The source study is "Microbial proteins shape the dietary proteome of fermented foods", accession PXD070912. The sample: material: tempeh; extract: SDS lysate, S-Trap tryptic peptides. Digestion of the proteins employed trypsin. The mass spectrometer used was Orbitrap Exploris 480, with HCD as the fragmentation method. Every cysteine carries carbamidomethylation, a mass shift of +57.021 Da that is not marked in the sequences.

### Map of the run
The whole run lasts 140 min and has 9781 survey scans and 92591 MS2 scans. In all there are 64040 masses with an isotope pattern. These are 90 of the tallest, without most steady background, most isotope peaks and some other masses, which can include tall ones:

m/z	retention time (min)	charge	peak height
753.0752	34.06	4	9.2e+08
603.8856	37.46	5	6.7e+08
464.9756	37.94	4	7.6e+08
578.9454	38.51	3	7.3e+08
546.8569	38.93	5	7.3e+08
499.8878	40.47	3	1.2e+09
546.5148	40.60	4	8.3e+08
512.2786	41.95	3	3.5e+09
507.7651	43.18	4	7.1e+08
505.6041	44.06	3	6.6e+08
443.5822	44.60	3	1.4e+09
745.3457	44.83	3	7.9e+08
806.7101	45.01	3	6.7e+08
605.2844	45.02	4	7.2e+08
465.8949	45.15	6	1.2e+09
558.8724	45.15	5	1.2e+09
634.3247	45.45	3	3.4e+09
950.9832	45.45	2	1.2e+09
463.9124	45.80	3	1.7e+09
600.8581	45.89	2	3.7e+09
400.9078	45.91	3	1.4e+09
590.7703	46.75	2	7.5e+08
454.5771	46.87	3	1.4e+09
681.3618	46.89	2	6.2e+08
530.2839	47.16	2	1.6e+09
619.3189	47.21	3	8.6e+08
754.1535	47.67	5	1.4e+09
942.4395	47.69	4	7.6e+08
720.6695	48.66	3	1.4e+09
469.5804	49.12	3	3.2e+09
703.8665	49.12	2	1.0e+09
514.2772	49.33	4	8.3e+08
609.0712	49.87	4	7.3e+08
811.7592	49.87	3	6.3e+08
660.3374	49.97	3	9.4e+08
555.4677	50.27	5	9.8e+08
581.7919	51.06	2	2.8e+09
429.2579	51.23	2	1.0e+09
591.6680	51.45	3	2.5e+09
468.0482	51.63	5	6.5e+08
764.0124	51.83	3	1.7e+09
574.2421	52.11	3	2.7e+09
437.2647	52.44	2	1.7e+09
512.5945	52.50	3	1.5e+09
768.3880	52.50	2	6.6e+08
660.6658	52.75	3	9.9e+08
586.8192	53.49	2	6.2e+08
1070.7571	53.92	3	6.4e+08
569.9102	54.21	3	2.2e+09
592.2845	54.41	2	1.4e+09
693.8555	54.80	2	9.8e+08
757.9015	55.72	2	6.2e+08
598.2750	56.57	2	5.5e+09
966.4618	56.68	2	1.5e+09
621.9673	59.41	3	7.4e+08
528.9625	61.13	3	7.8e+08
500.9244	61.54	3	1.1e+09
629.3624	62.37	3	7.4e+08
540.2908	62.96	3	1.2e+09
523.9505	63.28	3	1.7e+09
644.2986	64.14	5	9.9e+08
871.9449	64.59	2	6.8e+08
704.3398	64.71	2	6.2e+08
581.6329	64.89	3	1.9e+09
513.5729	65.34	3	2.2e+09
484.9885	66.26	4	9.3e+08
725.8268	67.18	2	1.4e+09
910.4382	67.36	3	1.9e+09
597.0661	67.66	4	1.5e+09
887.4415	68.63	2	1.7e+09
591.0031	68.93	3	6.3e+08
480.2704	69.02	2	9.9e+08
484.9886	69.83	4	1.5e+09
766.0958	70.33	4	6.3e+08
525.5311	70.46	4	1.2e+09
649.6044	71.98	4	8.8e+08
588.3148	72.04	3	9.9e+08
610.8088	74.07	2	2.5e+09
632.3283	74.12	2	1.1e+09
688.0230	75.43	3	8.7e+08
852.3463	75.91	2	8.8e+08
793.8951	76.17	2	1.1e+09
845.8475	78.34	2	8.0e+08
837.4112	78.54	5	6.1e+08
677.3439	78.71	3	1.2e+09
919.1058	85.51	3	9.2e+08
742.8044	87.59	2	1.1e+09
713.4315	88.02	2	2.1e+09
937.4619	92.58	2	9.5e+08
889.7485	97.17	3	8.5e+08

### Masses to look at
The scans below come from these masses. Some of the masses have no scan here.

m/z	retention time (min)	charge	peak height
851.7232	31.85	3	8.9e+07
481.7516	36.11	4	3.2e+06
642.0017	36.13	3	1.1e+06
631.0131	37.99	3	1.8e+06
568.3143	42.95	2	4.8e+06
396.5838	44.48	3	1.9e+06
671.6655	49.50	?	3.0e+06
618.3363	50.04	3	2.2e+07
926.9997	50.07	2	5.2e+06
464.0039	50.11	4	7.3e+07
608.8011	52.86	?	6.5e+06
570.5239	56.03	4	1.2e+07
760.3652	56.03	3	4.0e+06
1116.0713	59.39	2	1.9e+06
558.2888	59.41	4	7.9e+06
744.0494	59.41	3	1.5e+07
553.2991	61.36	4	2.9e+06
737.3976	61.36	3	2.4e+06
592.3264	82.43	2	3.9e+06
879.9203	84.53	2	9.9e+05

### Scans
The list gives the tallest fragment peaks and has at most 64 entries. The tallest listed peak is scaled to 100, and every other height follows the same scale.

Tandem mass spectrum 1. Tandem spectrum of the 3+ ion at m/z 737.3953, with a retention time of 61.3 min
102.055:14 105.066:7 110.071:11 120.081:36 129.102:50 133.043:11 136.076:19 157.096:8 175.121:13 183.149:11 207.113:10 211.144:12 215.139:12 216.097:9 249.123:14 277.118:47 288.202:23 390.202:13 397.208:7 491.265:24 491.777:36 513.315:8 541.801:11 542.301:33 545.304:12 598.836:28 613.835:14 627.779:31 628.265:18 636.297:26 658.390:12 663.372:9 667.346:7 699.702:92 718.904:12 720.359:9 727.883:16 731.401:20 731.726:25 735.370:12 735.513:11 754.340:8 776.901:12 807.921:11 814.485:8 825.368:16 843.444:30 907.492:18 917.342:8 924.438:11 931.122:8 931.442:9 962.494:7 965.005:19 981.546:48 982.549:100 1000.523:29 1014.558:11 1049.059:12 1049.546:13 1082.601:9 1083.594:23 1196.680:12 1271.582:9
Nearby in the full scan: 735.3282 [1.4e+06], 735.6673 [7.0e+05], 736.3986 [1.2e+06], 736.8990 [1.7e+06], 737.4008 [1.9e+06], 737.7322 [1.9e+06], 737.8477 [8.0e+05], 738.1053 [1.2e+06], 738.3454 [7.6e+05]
Peptide candidates:
1. LPADKAVTREDAEGVIGAELR (0.99)
Explained peaks: 102.055: imm(E) | 175.121: y1 | 183.149: a2 | 211.144: b2 | 288.202: y2 | 397.208: b4 | 545.304: y5 | 658.390: y6 | 699.702: y20^3 | 731.726: parent-17^3 | 776.901: b15^2 | 807.921: y15^2 | 814.485: y8 | 843.444: y16^2 | 907.492: y17^2 | 965.005: y18^2 | 1000.523: y19^2 | 1014.558: y10 | 1049.059: y20^2
Probably mixed in: TTPSYVAFTDSER, 2+, precursor 737.34. Ions: 720.359: b7 | 754.340: y6 | 825.368: y7 | 924.438: y8 | 1271.582: y11

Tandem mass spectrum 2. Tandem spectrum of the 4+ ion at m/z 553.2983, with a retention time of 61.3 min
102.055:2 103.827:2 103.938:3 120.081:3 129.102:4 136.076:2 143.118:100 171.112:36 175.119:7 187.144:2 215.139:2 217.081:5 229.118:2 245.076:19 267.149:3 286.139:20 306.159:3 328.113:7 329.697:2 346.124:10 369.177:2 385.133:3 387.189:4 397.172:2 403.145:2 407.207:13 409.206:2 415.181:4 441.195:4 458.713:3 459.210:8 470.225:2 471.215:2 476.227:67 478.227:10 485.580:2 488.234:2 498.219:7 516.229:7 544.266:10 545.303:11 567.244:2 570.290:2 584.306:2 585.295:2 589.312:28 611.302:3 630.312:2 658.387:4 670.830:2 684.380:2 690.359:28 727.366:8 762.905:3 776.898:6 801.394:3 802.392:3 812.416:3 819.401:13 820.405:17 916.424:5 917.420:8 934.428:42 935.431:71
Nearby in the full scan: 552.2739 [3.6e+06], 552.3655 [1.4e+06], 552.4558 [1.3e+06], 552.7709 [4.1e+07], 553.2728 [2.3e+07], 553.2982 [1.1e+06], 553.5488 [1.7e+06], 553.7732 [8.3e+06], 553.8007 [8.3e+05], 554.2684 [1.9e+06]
Same neutral mass as scan 1, in a different charge state and at about the same time. Recurring here: that scan's b15^2, y1, y5 and y6.
Peptide candidates:
1. LPADKAVTREDAEGVIGAELR (0.60)
Explained peaks: 102.055: imm(E) | 175.119: y1 | 329.697: y6^2 | 545.303: y5 | 658.387: y6 | 727.366: b14^2 | 776.898: b15^2

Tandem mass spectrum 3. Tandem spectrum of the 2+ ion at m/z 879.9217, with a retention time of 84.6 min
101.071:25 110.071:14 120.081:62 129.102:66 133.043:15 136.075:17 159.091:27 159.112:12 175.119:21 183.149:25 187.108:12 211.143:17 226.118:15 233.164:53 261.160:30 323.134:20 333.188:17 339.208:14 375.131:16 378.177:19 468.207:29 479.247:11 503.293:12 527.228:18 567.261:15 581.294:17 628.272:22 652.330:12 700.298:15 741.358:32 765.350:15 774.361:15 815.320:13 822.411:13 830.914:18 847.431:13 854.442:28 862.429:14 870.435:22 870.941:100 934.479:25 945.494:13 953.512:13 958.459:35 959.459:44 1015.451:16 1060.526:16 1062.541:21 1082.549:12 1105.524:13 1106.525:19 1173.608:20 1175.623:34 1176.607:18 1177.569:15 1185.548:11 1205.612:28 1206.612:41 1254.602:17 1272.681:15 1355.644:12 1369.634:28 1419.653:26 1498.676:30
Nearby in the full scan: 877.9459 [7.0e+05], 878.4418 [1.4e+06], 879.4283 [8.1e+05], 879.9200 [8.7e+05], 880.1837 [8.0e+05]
Peptide candidates:
1. FLEDGDEVILTGYCK (0.90)
Explained peaks: 120.081: imm(F) | 129.102: y1-18 | 133.043: imm(C(cam)) | 136.075: imm(Y) | 233.164: a2 | 261.160: b2 | 527.228: y4 | 628.272: y5 | 741.358: y6 | 854.442: y7 | 953.512: y8 | 1082.549: y9 | 1254.602: y11 | 1369.634: y12 | 1498.676: y13

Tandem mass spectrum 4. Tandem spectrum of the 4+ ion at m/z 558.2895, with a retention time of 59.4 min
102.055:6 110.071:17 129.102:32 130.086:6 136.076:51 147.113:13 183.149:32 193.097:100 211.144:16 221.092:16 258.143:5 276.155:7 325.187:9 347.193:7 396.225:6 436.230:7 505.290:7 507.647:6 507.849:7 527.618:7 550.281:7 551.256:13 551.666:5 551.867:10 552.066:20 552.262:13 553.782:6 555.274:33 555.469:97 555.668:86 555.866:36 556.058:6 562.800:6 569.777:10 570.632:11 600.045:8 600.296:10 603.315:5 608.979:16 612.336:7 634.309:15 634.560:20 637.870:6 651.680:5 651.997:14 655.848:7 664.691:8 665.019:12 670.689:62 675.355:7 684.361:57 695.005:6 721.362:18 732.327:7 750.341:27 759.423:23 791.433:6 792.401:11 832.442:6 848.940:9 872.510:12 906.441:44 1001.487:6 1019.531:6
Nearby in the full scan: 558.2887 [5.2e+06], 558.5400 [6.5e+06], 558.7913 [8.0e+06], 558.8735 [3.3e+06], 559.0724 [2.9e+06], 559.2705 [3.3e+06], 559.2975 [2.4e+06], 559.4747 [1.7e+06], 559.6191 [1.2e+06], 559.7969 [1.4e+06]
Peptide candidates:
1. GYGGAKDTIGSVDHITTPLAEK (0.99)
Explained peaks: 102.055: imm(E) | 110.071: imm(H) | 129.102: y1-18 | 130.086: y1-17 | 136.076: imm(Y) | 147.113: y1 | 183.149: internal-PL-28 | 193.097: a2 | 211.144: internal-PL | 221.092: b2 | 258.143: y2-18 | 276.155: y2 | 347.193: y3 | 505.290: y9^2 | 553.782: b12^2 | 562.800: y10^2 | 612.336: y11^2 | 651.680: y19^3 | 655.848: y12^2 | 670.689: y20^3 | 675.355: y13-18^2 | 684.361: y13^2 | 732.327: b8-18 | 750.341: b8 | 759.423: y7 | 791.433: y15^2 | 848.940: y16^2 | 872.510: y8

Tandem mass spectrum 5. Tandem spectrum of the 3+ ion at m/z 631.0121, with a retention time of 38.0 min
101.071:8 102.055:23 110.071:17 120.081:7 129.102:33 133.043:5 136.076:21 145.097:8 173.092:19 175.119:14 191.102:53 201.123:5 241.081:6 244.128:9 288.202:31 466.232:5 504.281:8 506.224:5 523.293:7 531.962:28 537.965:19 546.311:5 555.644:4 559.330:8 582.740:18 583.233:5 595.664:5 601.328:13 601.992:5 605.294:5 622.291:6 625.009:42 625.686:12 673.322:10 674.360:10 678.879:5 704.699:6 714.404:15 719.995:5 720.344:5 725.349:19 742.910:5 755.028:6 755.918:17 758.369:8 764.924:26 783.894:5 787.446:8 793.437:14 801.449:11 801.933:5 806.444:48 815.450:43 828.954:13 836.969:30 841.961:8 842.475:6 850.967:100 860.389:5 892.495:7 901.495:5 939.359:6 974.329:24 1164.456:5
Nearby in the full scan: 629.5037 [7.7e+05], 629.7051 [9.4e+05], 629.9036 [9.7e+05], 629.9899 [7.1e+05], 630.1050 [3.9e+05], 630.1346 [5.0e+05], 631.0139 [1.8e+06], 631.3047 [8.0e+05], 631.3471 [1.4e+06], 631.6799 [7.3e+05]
Peptide candidates:
1. VEARDVKRTTVTATTATA (0.90)
Explained peaks: 102.055: imm(E) | 173.092: y2-18 | 191.102: y2 | 201.123: a2 | 244.128: y3-18 | 625.009: parent-18^3 | 678.879: b12^2 | 714.404: b13^2 | 755.918: b14-18^2 | 764.924: b14^2 | 787.446: y15-18^2 | 806.444: b15-18^2 | 815.450: b15^2 | 841.961: b16-18^2 | 850.967: b16^2 | 892.495: b17-18^2 | 901.495: b17^2

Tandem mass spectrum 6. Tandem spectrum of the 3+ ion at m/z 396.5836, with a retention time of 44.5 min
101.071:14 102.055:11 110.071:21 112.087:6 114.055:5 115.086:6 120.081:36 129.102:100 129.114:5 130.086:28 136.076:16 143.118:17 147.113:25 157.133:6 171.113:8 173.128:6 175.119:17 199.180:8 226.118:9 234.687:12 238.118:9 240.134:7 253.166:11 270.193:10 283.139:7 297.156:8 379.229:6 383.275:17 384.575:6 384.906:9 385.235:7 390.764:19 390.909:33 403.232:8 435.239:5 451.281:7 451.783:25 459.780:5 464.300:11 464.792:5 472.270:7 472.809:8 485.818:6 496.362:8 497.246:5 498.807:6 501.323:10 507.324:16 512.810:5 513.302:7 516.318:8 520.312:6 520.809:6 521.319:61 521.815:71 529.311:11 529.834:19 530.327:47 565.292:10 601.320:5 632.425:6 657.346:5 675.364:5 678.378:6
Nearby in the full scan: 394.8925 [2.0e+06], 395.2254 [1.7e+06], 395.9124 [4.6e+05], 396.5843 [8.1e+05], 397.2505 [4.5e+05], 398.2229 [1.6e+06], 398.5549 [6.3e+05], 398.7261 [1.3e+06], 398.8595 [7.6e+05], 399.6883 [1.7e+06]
Peptide candidates:
1. IRLLQRFNK (0.99)
Explained peaks: 101.071: imm(Q) | 112.087: imm(R-17) | 120.081: imm(F) | 129.102: y1-18 | 129.114: imm(R) | 130.086: y1-17 | 147.113: y1 | 253.166: b2-17 | 270.193: b2 | 383.275: b3 | 390.764: b6^2 | 390.909: parent-17^3 | 459.780: y7^2 | 464.300: b7^2 | 496.362: b4 | 512.810: b8-17^2 | 521.319: b8^2 | 521.815: b8^2 13C | 529.311: y8-17^2 | 675.364: y5-17

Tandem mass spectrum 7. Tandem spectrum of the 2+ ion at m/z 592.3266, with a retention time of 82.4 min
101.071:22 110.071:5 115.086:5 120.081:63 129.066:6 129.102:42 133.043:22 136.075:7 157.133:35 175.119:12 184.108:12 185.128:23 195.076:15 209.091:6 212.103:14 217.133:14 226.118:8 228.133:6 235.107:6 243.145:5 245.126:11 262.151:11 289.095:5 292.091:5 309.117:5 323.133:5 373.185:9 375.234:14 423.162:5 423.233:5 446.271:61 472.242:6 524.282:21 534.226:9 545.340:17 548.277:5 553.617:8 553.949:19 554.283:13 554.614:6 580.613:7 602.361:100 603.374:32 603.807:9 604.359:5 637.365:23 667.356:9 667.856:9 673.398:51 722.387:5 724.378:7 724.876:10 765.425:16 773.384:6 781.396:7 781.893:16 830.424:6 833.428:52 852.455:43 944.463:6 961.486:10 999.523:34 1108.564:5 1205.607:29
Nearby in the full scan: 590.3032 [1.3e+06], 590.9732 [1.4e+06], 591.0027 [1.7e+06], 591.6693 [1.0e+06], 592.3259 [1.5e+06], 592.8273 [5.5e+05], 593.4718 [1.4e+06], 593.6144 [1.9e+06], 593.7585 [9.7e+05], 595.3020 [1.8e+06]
Peptide candidates:
1. ALFSQITTRF (0.99)
Explained peaks: 101.071: imm(Q) | 120.081: imm(F) | 157.133: a2 | 185.128: b2 | 423.233: y3 | 524.282: y4 | 637.365: y5 | 765.425: y6 | 852.455: y7 | 999.523: y8

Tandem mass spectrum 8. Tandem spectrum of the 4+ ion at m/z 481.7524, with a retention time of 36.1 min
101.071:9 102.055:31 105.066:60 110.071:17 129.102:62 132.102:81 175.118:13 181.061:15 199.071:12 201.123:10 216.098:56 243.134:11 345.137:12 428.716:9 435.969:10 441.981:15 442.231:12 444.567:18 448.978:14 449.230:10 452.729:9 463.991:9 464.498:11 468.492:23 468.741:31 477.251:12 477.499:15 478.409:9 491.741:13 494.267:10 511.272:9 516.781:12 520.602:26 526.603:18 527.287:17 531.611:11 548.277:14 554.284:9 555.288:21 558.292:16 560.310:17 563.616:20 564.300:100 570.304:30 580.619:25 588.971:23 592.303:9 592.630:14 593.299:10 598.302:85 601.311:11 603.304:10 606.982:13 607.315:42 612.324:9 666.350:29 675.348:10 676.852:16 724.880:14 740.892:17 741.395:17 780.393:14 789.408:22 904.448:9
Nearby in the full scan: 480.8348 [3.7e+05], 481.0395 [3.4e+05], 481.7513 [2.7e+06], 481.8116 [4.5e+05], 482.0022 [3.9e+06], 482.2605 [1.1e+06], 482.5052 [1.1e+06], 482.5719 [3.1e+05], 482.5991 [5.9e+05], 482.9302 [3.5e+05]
Peptide candidates:
1. SQEVKEKLGGQHRDAEL (0.99)
Explained peaks: 101.071: imm(Q) | 102.055: imm(E) | 110.071: imm(H) | 132.102: y1 | 199.071: b2-17 | 216.098: b2 | 243.134: y2-18 | 345.137: b3 | 477.251: parent-18^4 | 477.499: parent-17^4 | 491.741: y9^2 | 494.267: y13^3 | 527.287: y14^3 | 531.611: b14^3 | 548.277: y10^2 | 554.284: b5-18 | 555.288: b15^3 | 570.304: y15^3 | 598.302: b16^3 | 603.304: y5 | 612.324: y11^2 | 676.852: y12^2 | 740.892: y13^2 | 741.395: y13^2 13C

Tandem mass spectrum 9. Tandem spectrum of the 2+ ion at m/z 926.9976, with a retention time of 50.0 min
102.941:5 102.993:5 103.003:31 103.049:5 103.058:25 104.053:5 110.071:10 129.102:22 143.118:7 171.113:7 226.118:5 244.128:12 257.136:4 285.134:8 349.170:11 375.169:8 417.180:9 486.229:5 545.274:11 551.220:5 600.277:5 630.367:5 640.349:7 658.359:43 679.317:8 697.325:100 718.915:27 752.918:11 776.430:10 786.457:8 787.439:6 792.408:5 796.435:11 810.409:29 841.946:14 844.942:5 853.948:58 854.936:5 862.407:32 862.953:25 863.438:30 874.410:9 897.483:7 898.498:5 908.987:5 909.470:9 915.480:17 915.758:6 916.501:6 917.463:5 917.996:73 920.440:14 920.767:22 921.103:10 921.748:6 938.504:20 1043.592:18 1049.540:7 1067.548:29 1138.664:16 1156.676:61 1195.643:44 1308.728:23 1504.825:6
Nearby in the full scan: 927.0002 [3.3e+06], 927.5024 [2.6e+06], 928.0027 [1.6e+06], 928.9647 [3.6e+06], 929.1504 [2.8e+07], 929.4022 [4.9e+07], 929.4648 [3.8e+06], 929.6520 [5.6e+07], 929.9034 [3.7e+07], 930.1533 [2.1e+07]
Peptide candidates:
1. GIMDKIKEKLPGGHSDK (0.99)
Explained peaks: 104.053: imm(M) | 110.071: imm(H) | 129.102: y1-18 | 143.118: a2 | 171.113: b2 | 244.128: y2-18 | 349.170: y3 | 375.169: internal-MDK | 417.180: b4 | 486.229: y4 | 545.274: b5 | 551.220: internal-PGGHSD | 600.277: y6 | 630.367: a6 | 640.349: b6-18 | 658.359: b6 | 679.317: y7-18 | 697.325: y7 | 718.915: y13^2 | 752.918: b14^2 | 776.430: y14^2 | 786.457: b7 | 796.435: b15^2 | 810.409: y8 | 841.946: y15^2 | 844.942: b16-18^2 | 853.948: b16^2 | 897.483: b8-18 | 898.498: y16^2 | 917.996: parent-18^2 | 938.504: y9 | 1043.592: b9 | 1049.540: y10-18 | 1067.548: y10 | 1138.664: b10-18 | 1156.676: b10 | 1195.643: y11 | 1308.728: y12 | 1504.825: b14

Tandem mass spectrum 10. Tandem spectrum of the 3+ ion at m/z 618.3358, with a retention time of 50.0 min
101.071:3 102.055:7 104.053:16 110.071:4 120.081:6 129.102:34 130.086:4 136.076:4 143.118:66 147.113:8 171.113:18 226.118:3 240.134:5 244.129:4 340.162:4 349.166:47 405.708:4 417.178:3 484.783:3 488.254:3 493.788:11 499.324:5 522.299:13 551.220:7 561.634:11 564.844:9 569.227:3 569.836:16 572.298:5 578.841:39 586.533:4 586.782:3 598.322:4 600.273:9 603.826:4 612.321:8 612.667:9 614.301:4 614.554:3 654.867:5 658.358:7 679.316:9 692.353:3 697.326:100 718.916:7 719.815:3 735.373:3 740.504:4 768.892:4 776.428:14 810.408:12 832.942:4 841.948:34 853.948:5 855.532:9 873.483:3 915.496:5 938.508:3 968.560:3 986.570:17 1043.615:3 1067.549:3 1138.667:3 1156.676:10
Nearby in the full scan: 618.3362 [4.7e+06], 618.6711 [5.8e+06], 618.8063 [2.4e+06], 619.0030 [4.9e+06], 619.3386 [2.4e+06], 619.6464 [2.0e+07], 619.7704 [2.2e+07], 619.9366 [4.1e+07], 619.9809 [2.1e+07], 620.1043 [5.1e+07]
The same neutral mass as scan 9, at another charge and at about the same time. The peaks in common include scan 9's y6, y7, y8, y9, y10, y13^2, y14^2 and y15^2.
Peptide candidates:
1. GIMDKIKEKLPGGHSDK (0.99)
Explained peaks: 102.055: imm(E) | 104.053: imm(M) | 110.071: imm(H) | 129.102: y1-18 | 130.086: y1-17 | 143.118: a2 | 147.113: y1 | 171.113: b2 | 244.129: y2-18 | 340.162: y7-18^2 | 405.708: y8^2 | 417.178: b4 | 488.254: internal-IMDK | 499.324: internal-KIKE | 522.299: b9^2 | 551.220: internal-PGGHSD | 561.634: y15^3 | 569.836: b10-18^2 | 578.841: b10^2 | 598.322: y11^2 | 600.273: y6 | 654.867: y12^2 | 658.358: b6 | 679.316: y7-18 | 697.326: y7 | 718.916: y13^2 | 776.428: y14^2 | 810.408: y8 | 832.942: y15-18^2 | 841.948: y15^2 | 853.948: b16^2 | 915.496: b8 | 938.508: y9 | 1067.549: y10 | 1138.667: b10-18 | 1156.676: b10

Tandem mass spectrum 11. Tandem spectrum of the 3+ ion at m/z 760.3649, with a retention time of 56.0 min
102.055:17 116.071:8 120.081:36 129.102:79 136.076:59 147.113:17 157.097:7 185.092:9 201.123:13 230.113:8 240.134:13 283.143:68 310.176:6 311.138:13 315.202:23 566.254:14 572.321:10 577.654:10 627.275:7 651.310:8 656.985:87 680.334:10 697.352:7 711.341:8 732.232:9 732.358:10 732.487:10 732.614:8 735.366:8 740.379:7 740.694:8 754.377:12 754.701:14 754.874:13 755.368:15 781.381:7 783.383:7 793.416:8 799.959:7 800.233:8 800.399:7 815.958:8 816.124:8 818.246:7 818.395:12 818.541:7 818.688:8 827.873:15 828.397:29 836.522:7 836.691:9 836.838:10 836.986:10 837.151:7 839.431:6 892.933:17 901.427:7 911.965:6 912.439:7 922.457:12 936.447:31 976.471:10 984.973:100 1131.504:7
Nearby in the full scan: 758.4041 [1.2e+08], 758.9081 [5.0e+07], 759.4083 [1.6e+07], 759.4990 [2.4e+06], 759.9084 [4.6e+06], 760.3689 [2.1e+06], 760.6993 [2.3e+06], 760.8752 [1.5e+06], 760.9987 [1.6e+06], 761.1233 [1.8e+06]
Peptide candidates:
1. FYPSEFGNDVDRTHAVEPAK (0.90)
Explained peaks: 102.055: imm(E) | 120.081: imm(F) | 129.102: y1-18 | 136.076: imm(Y) | 147.113: y1 | 157.097: internal-PS-28 | 185.092: internal-PS | 201.123: y2-17 | 283.143: a2 | 311.138: b2 | 315.202: y3 | 656.985: y18^3 | 711.341: y19^3 | 754.874: y14^2 | 892.933: y16^2 | 936.447: y17^2 | 984.973: y18^2

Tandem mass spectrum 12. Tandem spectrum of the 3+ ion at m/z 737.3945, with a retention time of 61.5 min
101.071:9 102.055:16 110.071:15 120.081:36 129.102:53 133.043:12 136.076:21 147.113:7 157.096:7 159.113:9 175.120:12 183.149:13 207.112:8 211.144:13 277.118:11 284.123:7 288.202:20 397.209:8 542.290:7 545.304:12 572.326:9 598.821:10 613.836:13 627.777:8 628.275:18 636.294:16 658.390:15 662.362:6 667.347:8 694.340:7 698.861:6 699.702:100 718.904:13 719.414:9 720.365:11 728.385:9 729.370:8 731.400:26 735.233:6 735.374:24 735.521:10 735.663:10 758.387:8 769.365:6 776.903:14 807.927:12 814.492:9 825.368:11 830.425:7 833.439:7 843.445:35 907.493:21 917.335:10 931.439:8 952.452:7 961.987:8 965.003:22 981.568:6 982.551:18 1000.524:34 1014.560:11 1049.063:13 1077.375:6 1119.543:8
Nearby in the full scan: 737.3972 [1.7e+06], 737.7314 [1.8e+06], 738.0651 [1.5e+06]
Same precursor as scan 1 and at about the same time. The peaks in common include scan 1's y10, y15^2, y16^2, y17^2, y18^2, y19^2, y20^2 and y20^3.
Peptide candidates:
1. LPADKAVTREDAEGVIGAELR (0.99)
Explained peaks: 102.055: imm(E) | 175.120: y1 | 183.149: a2 | 211.144: b2 | 284.123: internal-PAD | 288.202: y2 | 397.209: b4 | 545.304: y5 | 598.821: b11^2 | 658.390: y6 | 698.861: b13^2 | 699.702: y20^3 | 731.400: parent-18^3 | 758.387: y14^2 | 776.903: b15^2 | 807.927: y15^2 | 814.492: y8 | 833.439: b16^2 | 843.445: y16^2 | 907.493: y17^2 | 961.987: b19^2 | 965.003: y18^2 | 1000.524: y19^2 | 1014.560: y10 | 1049.063: y20^2

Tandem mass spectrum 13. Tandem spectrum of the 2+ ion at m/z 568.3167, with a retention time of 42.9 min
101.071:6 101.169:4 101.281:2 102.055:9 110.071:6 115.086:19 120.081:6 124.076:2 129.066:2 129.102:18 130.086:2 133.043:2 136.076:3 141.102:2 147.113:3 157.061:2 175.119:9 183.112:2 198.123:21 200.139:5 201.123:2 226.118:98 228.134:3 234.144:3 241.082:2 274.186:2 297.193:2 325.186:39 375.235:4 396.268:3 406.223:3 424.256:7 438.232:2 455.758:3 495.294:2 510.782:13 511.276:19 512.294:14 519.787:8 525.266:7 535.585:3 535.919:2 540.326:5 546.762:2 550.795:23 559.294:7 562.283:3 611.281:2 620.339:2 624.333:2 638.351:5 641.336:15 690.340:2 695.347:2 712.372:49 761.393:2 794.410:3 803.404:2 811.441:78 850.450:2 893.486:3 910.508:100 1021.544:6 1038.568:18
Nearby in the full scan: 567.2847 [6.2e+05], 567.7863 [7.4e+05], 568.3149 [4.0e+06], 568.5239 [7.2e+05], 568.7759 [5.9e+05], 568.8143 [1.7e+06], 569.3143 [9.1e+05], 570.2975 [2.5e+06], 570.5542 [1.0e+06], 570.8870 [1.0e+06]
Peptide candidates:
1. PQVVAEHTVR (0.99)
Explained peaks: 101.071: imm(Q) | 102.055: imm(E) | 110.071: imm(H) | 175.119: y1 | 183.112: internal-TV-18 | 198.123: a2 | 200.139: internal-QV-28 | 201.123: internal-TV | 226.118: b2 | 228.134: internal-QV | 274.186: y2 | 297.193: a3 | 325.186: b3 | 375.235: y3 | 406.223: y7^2 | 424.256: b4 | 455.758: y8^2 | 495.294: b5 | 510.782: y9-18^2 | 511.276: y9-17^2 | 512.294: y4 | 519.787: y9^2 | 624.333: b6 | 641.336: y5 | 695.347: y6-17 | 712.372: y6 | 761.393: b7 | 794.410: y7-17 | 811.441: y7 | 893.486: y8-17 | 910.508: y8 | 1021.544: y9-17 | 1038.568: y9

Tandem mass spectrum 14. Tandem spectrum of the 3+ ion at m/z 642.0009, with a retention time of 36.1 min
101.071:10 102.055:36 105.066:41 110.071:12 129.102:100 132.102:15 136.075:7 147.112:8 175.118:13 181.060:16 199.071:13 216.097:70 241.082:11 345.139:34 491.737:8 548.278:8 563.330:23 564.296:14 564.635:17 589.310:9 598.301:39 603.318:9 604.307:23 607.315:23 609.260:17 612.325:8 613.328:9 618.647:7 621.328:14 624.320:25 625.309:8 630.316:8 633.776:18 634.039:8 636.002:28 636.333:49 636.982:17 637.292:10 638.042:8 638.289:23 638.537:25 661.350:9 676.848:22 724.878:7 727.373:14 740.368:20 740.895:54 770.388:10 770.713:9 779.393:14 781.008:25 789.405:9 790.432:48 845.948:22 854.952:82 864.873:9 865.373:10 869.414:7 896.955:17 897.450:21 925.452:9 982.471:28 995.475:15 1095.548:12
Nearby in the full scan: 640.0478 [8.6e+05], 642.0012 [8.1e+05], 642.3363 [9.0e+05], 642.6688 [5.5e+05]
Same neutral mass as scan 8, at another charge and at about the same time. Shared peaks include scan 8's b2, b3, y1, y9^2, y10^2, y11^2, y12^2 and y13^2.
Peptide candidates:
1. SQEVKEKLGGQHRDAEL (0.99)
Explained peaks: 101.071: imm(Q) | 102.055: imm(E) | 110.071: imm(H) | 132.102: y1 | 199.071: b2-17 | 216.097: b2 | 345.139: b3 | 491.737: y9^2 | 548.278: y10^2 | 612.325: y11^2 | 636.002: parent-18^3 | 636.333: parent-18^3 13C | 661.350: b12^2 | 676.848: y12^2 | 740.368: y6 | 740.895: y13^2 | 790.432: y14^2 | 845.948: y15-18^2 | 854.952: y15^2 | 896.955: b16^2 | 897.450: b16^2 13C | 925.452: y8 | 982.471: y9 | 1095.548: y10

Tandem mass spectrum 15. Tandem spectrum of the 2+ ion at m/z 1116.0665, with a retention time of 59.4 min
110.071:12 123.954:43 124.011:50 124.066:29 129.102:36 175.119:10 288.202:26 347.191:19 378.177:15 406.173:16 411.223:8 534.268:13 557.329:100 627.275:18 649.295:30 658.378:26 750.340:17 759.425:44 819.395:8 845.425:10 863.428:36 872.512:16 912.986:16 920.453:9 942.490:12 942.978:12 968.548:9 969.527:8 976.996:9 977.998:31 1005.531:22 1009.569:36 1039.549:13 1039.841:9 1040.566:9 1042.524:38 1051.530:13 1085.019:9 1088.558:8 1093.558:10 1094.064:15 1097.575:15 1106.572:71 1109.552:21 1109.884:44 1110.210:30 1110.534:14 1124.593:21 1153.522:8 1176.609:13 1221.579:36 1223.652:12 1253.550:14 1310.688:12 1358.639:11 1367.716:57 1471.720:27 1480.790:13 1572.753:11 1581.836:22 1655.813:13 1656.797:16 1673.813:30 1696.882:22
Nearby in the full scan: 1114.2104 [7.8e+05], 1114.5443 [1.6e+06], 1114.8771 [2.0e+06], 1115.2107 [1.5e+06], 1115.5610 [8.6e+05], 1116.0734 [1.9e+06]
Peptide candidates:
1. GYGGAKDTIGSVDHITTPLAEK selected as M+1 (0.99)
Explained peaks: 110.071: imm(H) | 129.102: y1-18 | 347.191: y3 | 378.177: a5 | 406.173: b5 | 411.223: internal-PLAE | 534.268: b6 | 557.329: y5 | 649.295: b7 | 658.378: y6 | 750.340: b8 | 759.425: y7 | 845.425: b9-18 | 863.428: b9 | 872.512: y8 | 912.986: y17^2 | 920.453: b10 | 942.490: b19^2 | 977.998: b20^2 | 1005.531: y20^2 | 1009.569: y9 | 1042.524: b21^2 | 1088.558: b12-18 | 1106.572: parent-18^2 | 1124.593: y10 | 1221.579: b13 | 1223.652: y11 | 1310.688: y12 | 1358.639: b14 | 1367.716: y13 | 1471.720: b15 | 1480.790: y14 | 1572.753: b16 | 1581.836: y15 | 1655.813: b17-18 | 1656.797: b17-17 | 1673.813: b17 | 1696.882: y16

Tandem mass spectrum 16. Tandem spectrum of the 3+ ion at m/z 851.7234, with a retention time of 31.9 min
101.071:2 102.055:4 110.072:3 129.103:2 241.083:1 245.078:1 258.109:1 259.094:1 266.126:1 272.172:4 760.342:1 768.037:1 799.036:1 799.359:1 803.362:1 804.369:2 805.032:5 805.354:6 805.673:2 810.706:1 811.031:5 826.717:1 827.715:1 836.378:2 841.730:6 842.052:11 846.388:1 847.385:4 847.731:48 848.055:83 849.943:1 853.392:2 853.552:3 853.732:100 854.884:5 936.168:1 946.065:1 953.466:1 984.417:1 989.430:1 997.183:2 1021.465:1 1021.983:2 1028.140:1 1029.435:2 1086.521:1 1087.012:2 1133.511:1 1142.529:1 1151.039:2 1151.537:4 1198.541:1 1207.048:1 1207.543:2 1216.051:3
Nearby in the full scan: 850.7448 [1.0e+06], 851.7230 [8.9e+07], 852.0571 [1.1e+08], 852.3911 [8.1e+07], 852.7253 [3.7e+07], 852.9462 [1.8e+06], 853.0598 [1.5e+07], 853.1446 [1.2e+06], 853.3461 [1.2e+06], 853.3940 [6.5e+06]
Peptide candidates: no confident match

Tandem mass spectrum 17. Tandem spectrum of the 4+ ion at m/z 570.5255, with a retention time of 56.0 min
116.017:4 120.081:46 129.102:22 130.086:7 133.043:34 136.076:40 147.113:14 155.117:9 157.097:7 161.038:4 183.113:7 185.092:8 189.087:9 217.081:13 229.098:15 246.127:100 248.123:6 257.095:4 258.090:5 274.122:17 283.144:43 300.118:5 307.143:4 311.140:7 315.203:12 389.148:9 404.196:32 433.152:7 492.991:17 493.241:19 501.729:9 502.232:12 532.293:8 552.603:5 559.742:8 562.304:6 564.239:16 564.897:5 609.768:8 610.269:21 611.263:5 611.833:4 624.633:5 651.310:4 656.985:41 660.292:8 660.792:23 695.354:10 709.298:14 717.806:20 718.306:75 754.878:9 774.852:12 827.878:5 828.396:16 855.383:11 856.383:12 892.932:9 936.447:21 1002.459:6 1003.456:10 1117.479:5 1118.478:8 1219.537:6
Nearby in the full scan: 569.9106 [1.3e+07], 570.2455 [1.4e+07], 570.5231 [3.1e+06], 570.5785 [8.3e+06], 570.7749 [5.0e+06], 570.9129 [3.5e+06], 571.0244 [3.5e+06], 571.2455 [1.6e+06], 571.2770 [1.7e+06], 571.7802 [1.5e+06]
The same neutral mass as scan 11, at another charge and at about the same time. Recurring here: scan 11's b2, y1, y3, y14^2, y16^2, y17^2 and y18^3.
Peptide candidates:
1. FYPSEFGNDVDRTHAVEPAK (0.90)
Explained peaks: 120.081: imm(F) | 129.102: y1-18 | 130.086: y1-17 | 136.076: imm(Y) | 147.113: y1 | 283.144: a2 | 311.140: b2 | 315.203: y3 | 492.991: y18^4 | 493.241: y18^4 13C | 552.603: y15^3 | 562.304: y10^2 | 611.833: y11^2 | 624.633: y17^3 | 656.985: y18^3 | 754.878: y14^2 | 892.932: y16^2 | 936.447: y17^2
Probably mixed in: CLDTTDFCYKPCK, 3+, precursor 569.91. Ions: 274.122: b2 | 307.143: y2 | 389.148: b3 | 404.196: y3 | 532.293: y4 | 695.354: y5 | 855.383: y6 | 1002.459: y7 | 1117.479: y8

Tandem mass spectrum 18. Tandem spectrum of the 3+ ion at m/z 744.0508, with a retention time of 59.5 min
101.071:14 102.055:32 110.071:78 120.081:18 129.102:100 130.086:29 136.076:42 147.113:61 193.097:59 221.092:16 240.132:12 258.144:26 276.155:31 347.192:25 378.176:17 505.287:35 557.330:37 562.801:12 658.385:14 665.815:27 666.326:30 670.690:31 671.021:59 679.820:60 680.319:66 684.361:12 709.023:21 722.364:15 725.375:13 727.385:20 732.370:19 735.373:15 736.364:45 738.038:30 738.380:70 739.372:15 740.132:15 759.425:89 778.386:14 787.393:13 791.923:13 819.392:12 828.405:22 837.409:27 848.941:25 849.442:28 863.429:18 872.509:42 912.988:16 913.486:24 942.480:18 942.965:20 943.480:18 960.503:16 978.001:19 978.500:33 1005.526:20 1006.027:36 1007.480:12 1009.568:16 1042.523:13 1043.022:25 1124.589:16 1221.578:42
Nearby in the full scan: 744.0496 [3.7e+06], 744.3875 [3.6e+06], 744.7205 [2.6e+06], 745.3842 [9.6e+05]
The same neutral mass as scan 4, at another charge and at about the same time. Recurring here: scan 4's y3, y7, y8, y9^2, y10^2, y13^2, y16^2 and y20^3.
Peptide candidates:
1. GYGGAKDTIGSVDHITTPLAEK (0.99)
Explained peaks: 102.055: imm(E) | 110.071: imm(H) | 129.102: y1-18 | 130.086: y1-17 | 136.076: imm(Y) | 147.113: y1 | 193.097: a2 | 221.092: b2 | 258.144: y2-18 | 276.155: y2 | 347.192: y3 | 505.287: y9^2 | 557.330: y5 | 562.801: y10^2 | 670.690: y20^3 | 671.021: y20^3 13C | 679.820: b14^2 | 680.319: b14^2 13C | 684.361: y13^2 | 736.364: b15^2 | 738.038: parent-18^3 | 738.380: parent-17^3 | 759.425: y7 | 828.405: b17-18^2 | 837.409: b17^2 | 848.941: y16^2 | 849.442: y16^2 13C | 863.429: b9 | 872.509: y8 | 912.988: y17^2 | 913.486: y17^2 13C | 942.480: b19^2 | 978.001: b20^2 | 978.500: b20^2 13C | 1005.526: y20^2 | 1006.027: y20^2 13C | 1007.480: b11 | 1009.568: y9 | 1042.523: b21^2 | 1043.022: b21^2 13C | 1124.589: y10 | 1221.578: b13

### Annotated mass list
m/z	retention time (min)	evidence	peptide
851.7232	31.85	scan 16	no label
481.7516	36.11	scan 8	SQEVKEKLGGQHRDAEL
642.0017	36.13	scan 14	SQEVKEKLGGQHRDAEL
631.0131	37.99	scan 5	VEARDVKRTTVTATTATA
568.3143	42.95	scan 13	PQVVAEHTVR
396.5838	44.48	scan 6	IRLLQRFNK
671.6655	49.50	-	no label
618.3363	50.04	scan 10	GIMDKIKEKLPGGHSDK
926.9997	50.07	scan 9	GIMDKIKEKLPGGHSDK
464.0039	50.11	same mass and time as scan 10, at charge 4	GIMDKIKEKLPGGHSDK
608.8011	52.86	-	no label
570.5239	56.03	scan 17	FYPSEFGNDVDRTHAVEPAK
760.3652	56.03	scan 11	FYPSEFGNDVDRTHAVEPAK
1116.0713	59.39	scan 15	GYGGAKDTIGSVDHITTPLAEK selected as M+1
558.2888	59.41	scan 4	GYGGAKDTIGSVDHITTPLAEK
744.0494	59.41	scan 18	GYGGAKDTIGSVDHITTPLAEK
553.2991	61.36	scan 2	LPADKAVTREDAEGVIGAELR (uncertain)
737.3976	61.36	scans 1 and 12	LPADKAVTREDAEGVIGAELR
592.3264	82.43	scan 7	ALFSQITTRF
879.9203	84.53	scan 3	FLEDGDEVILTGYCK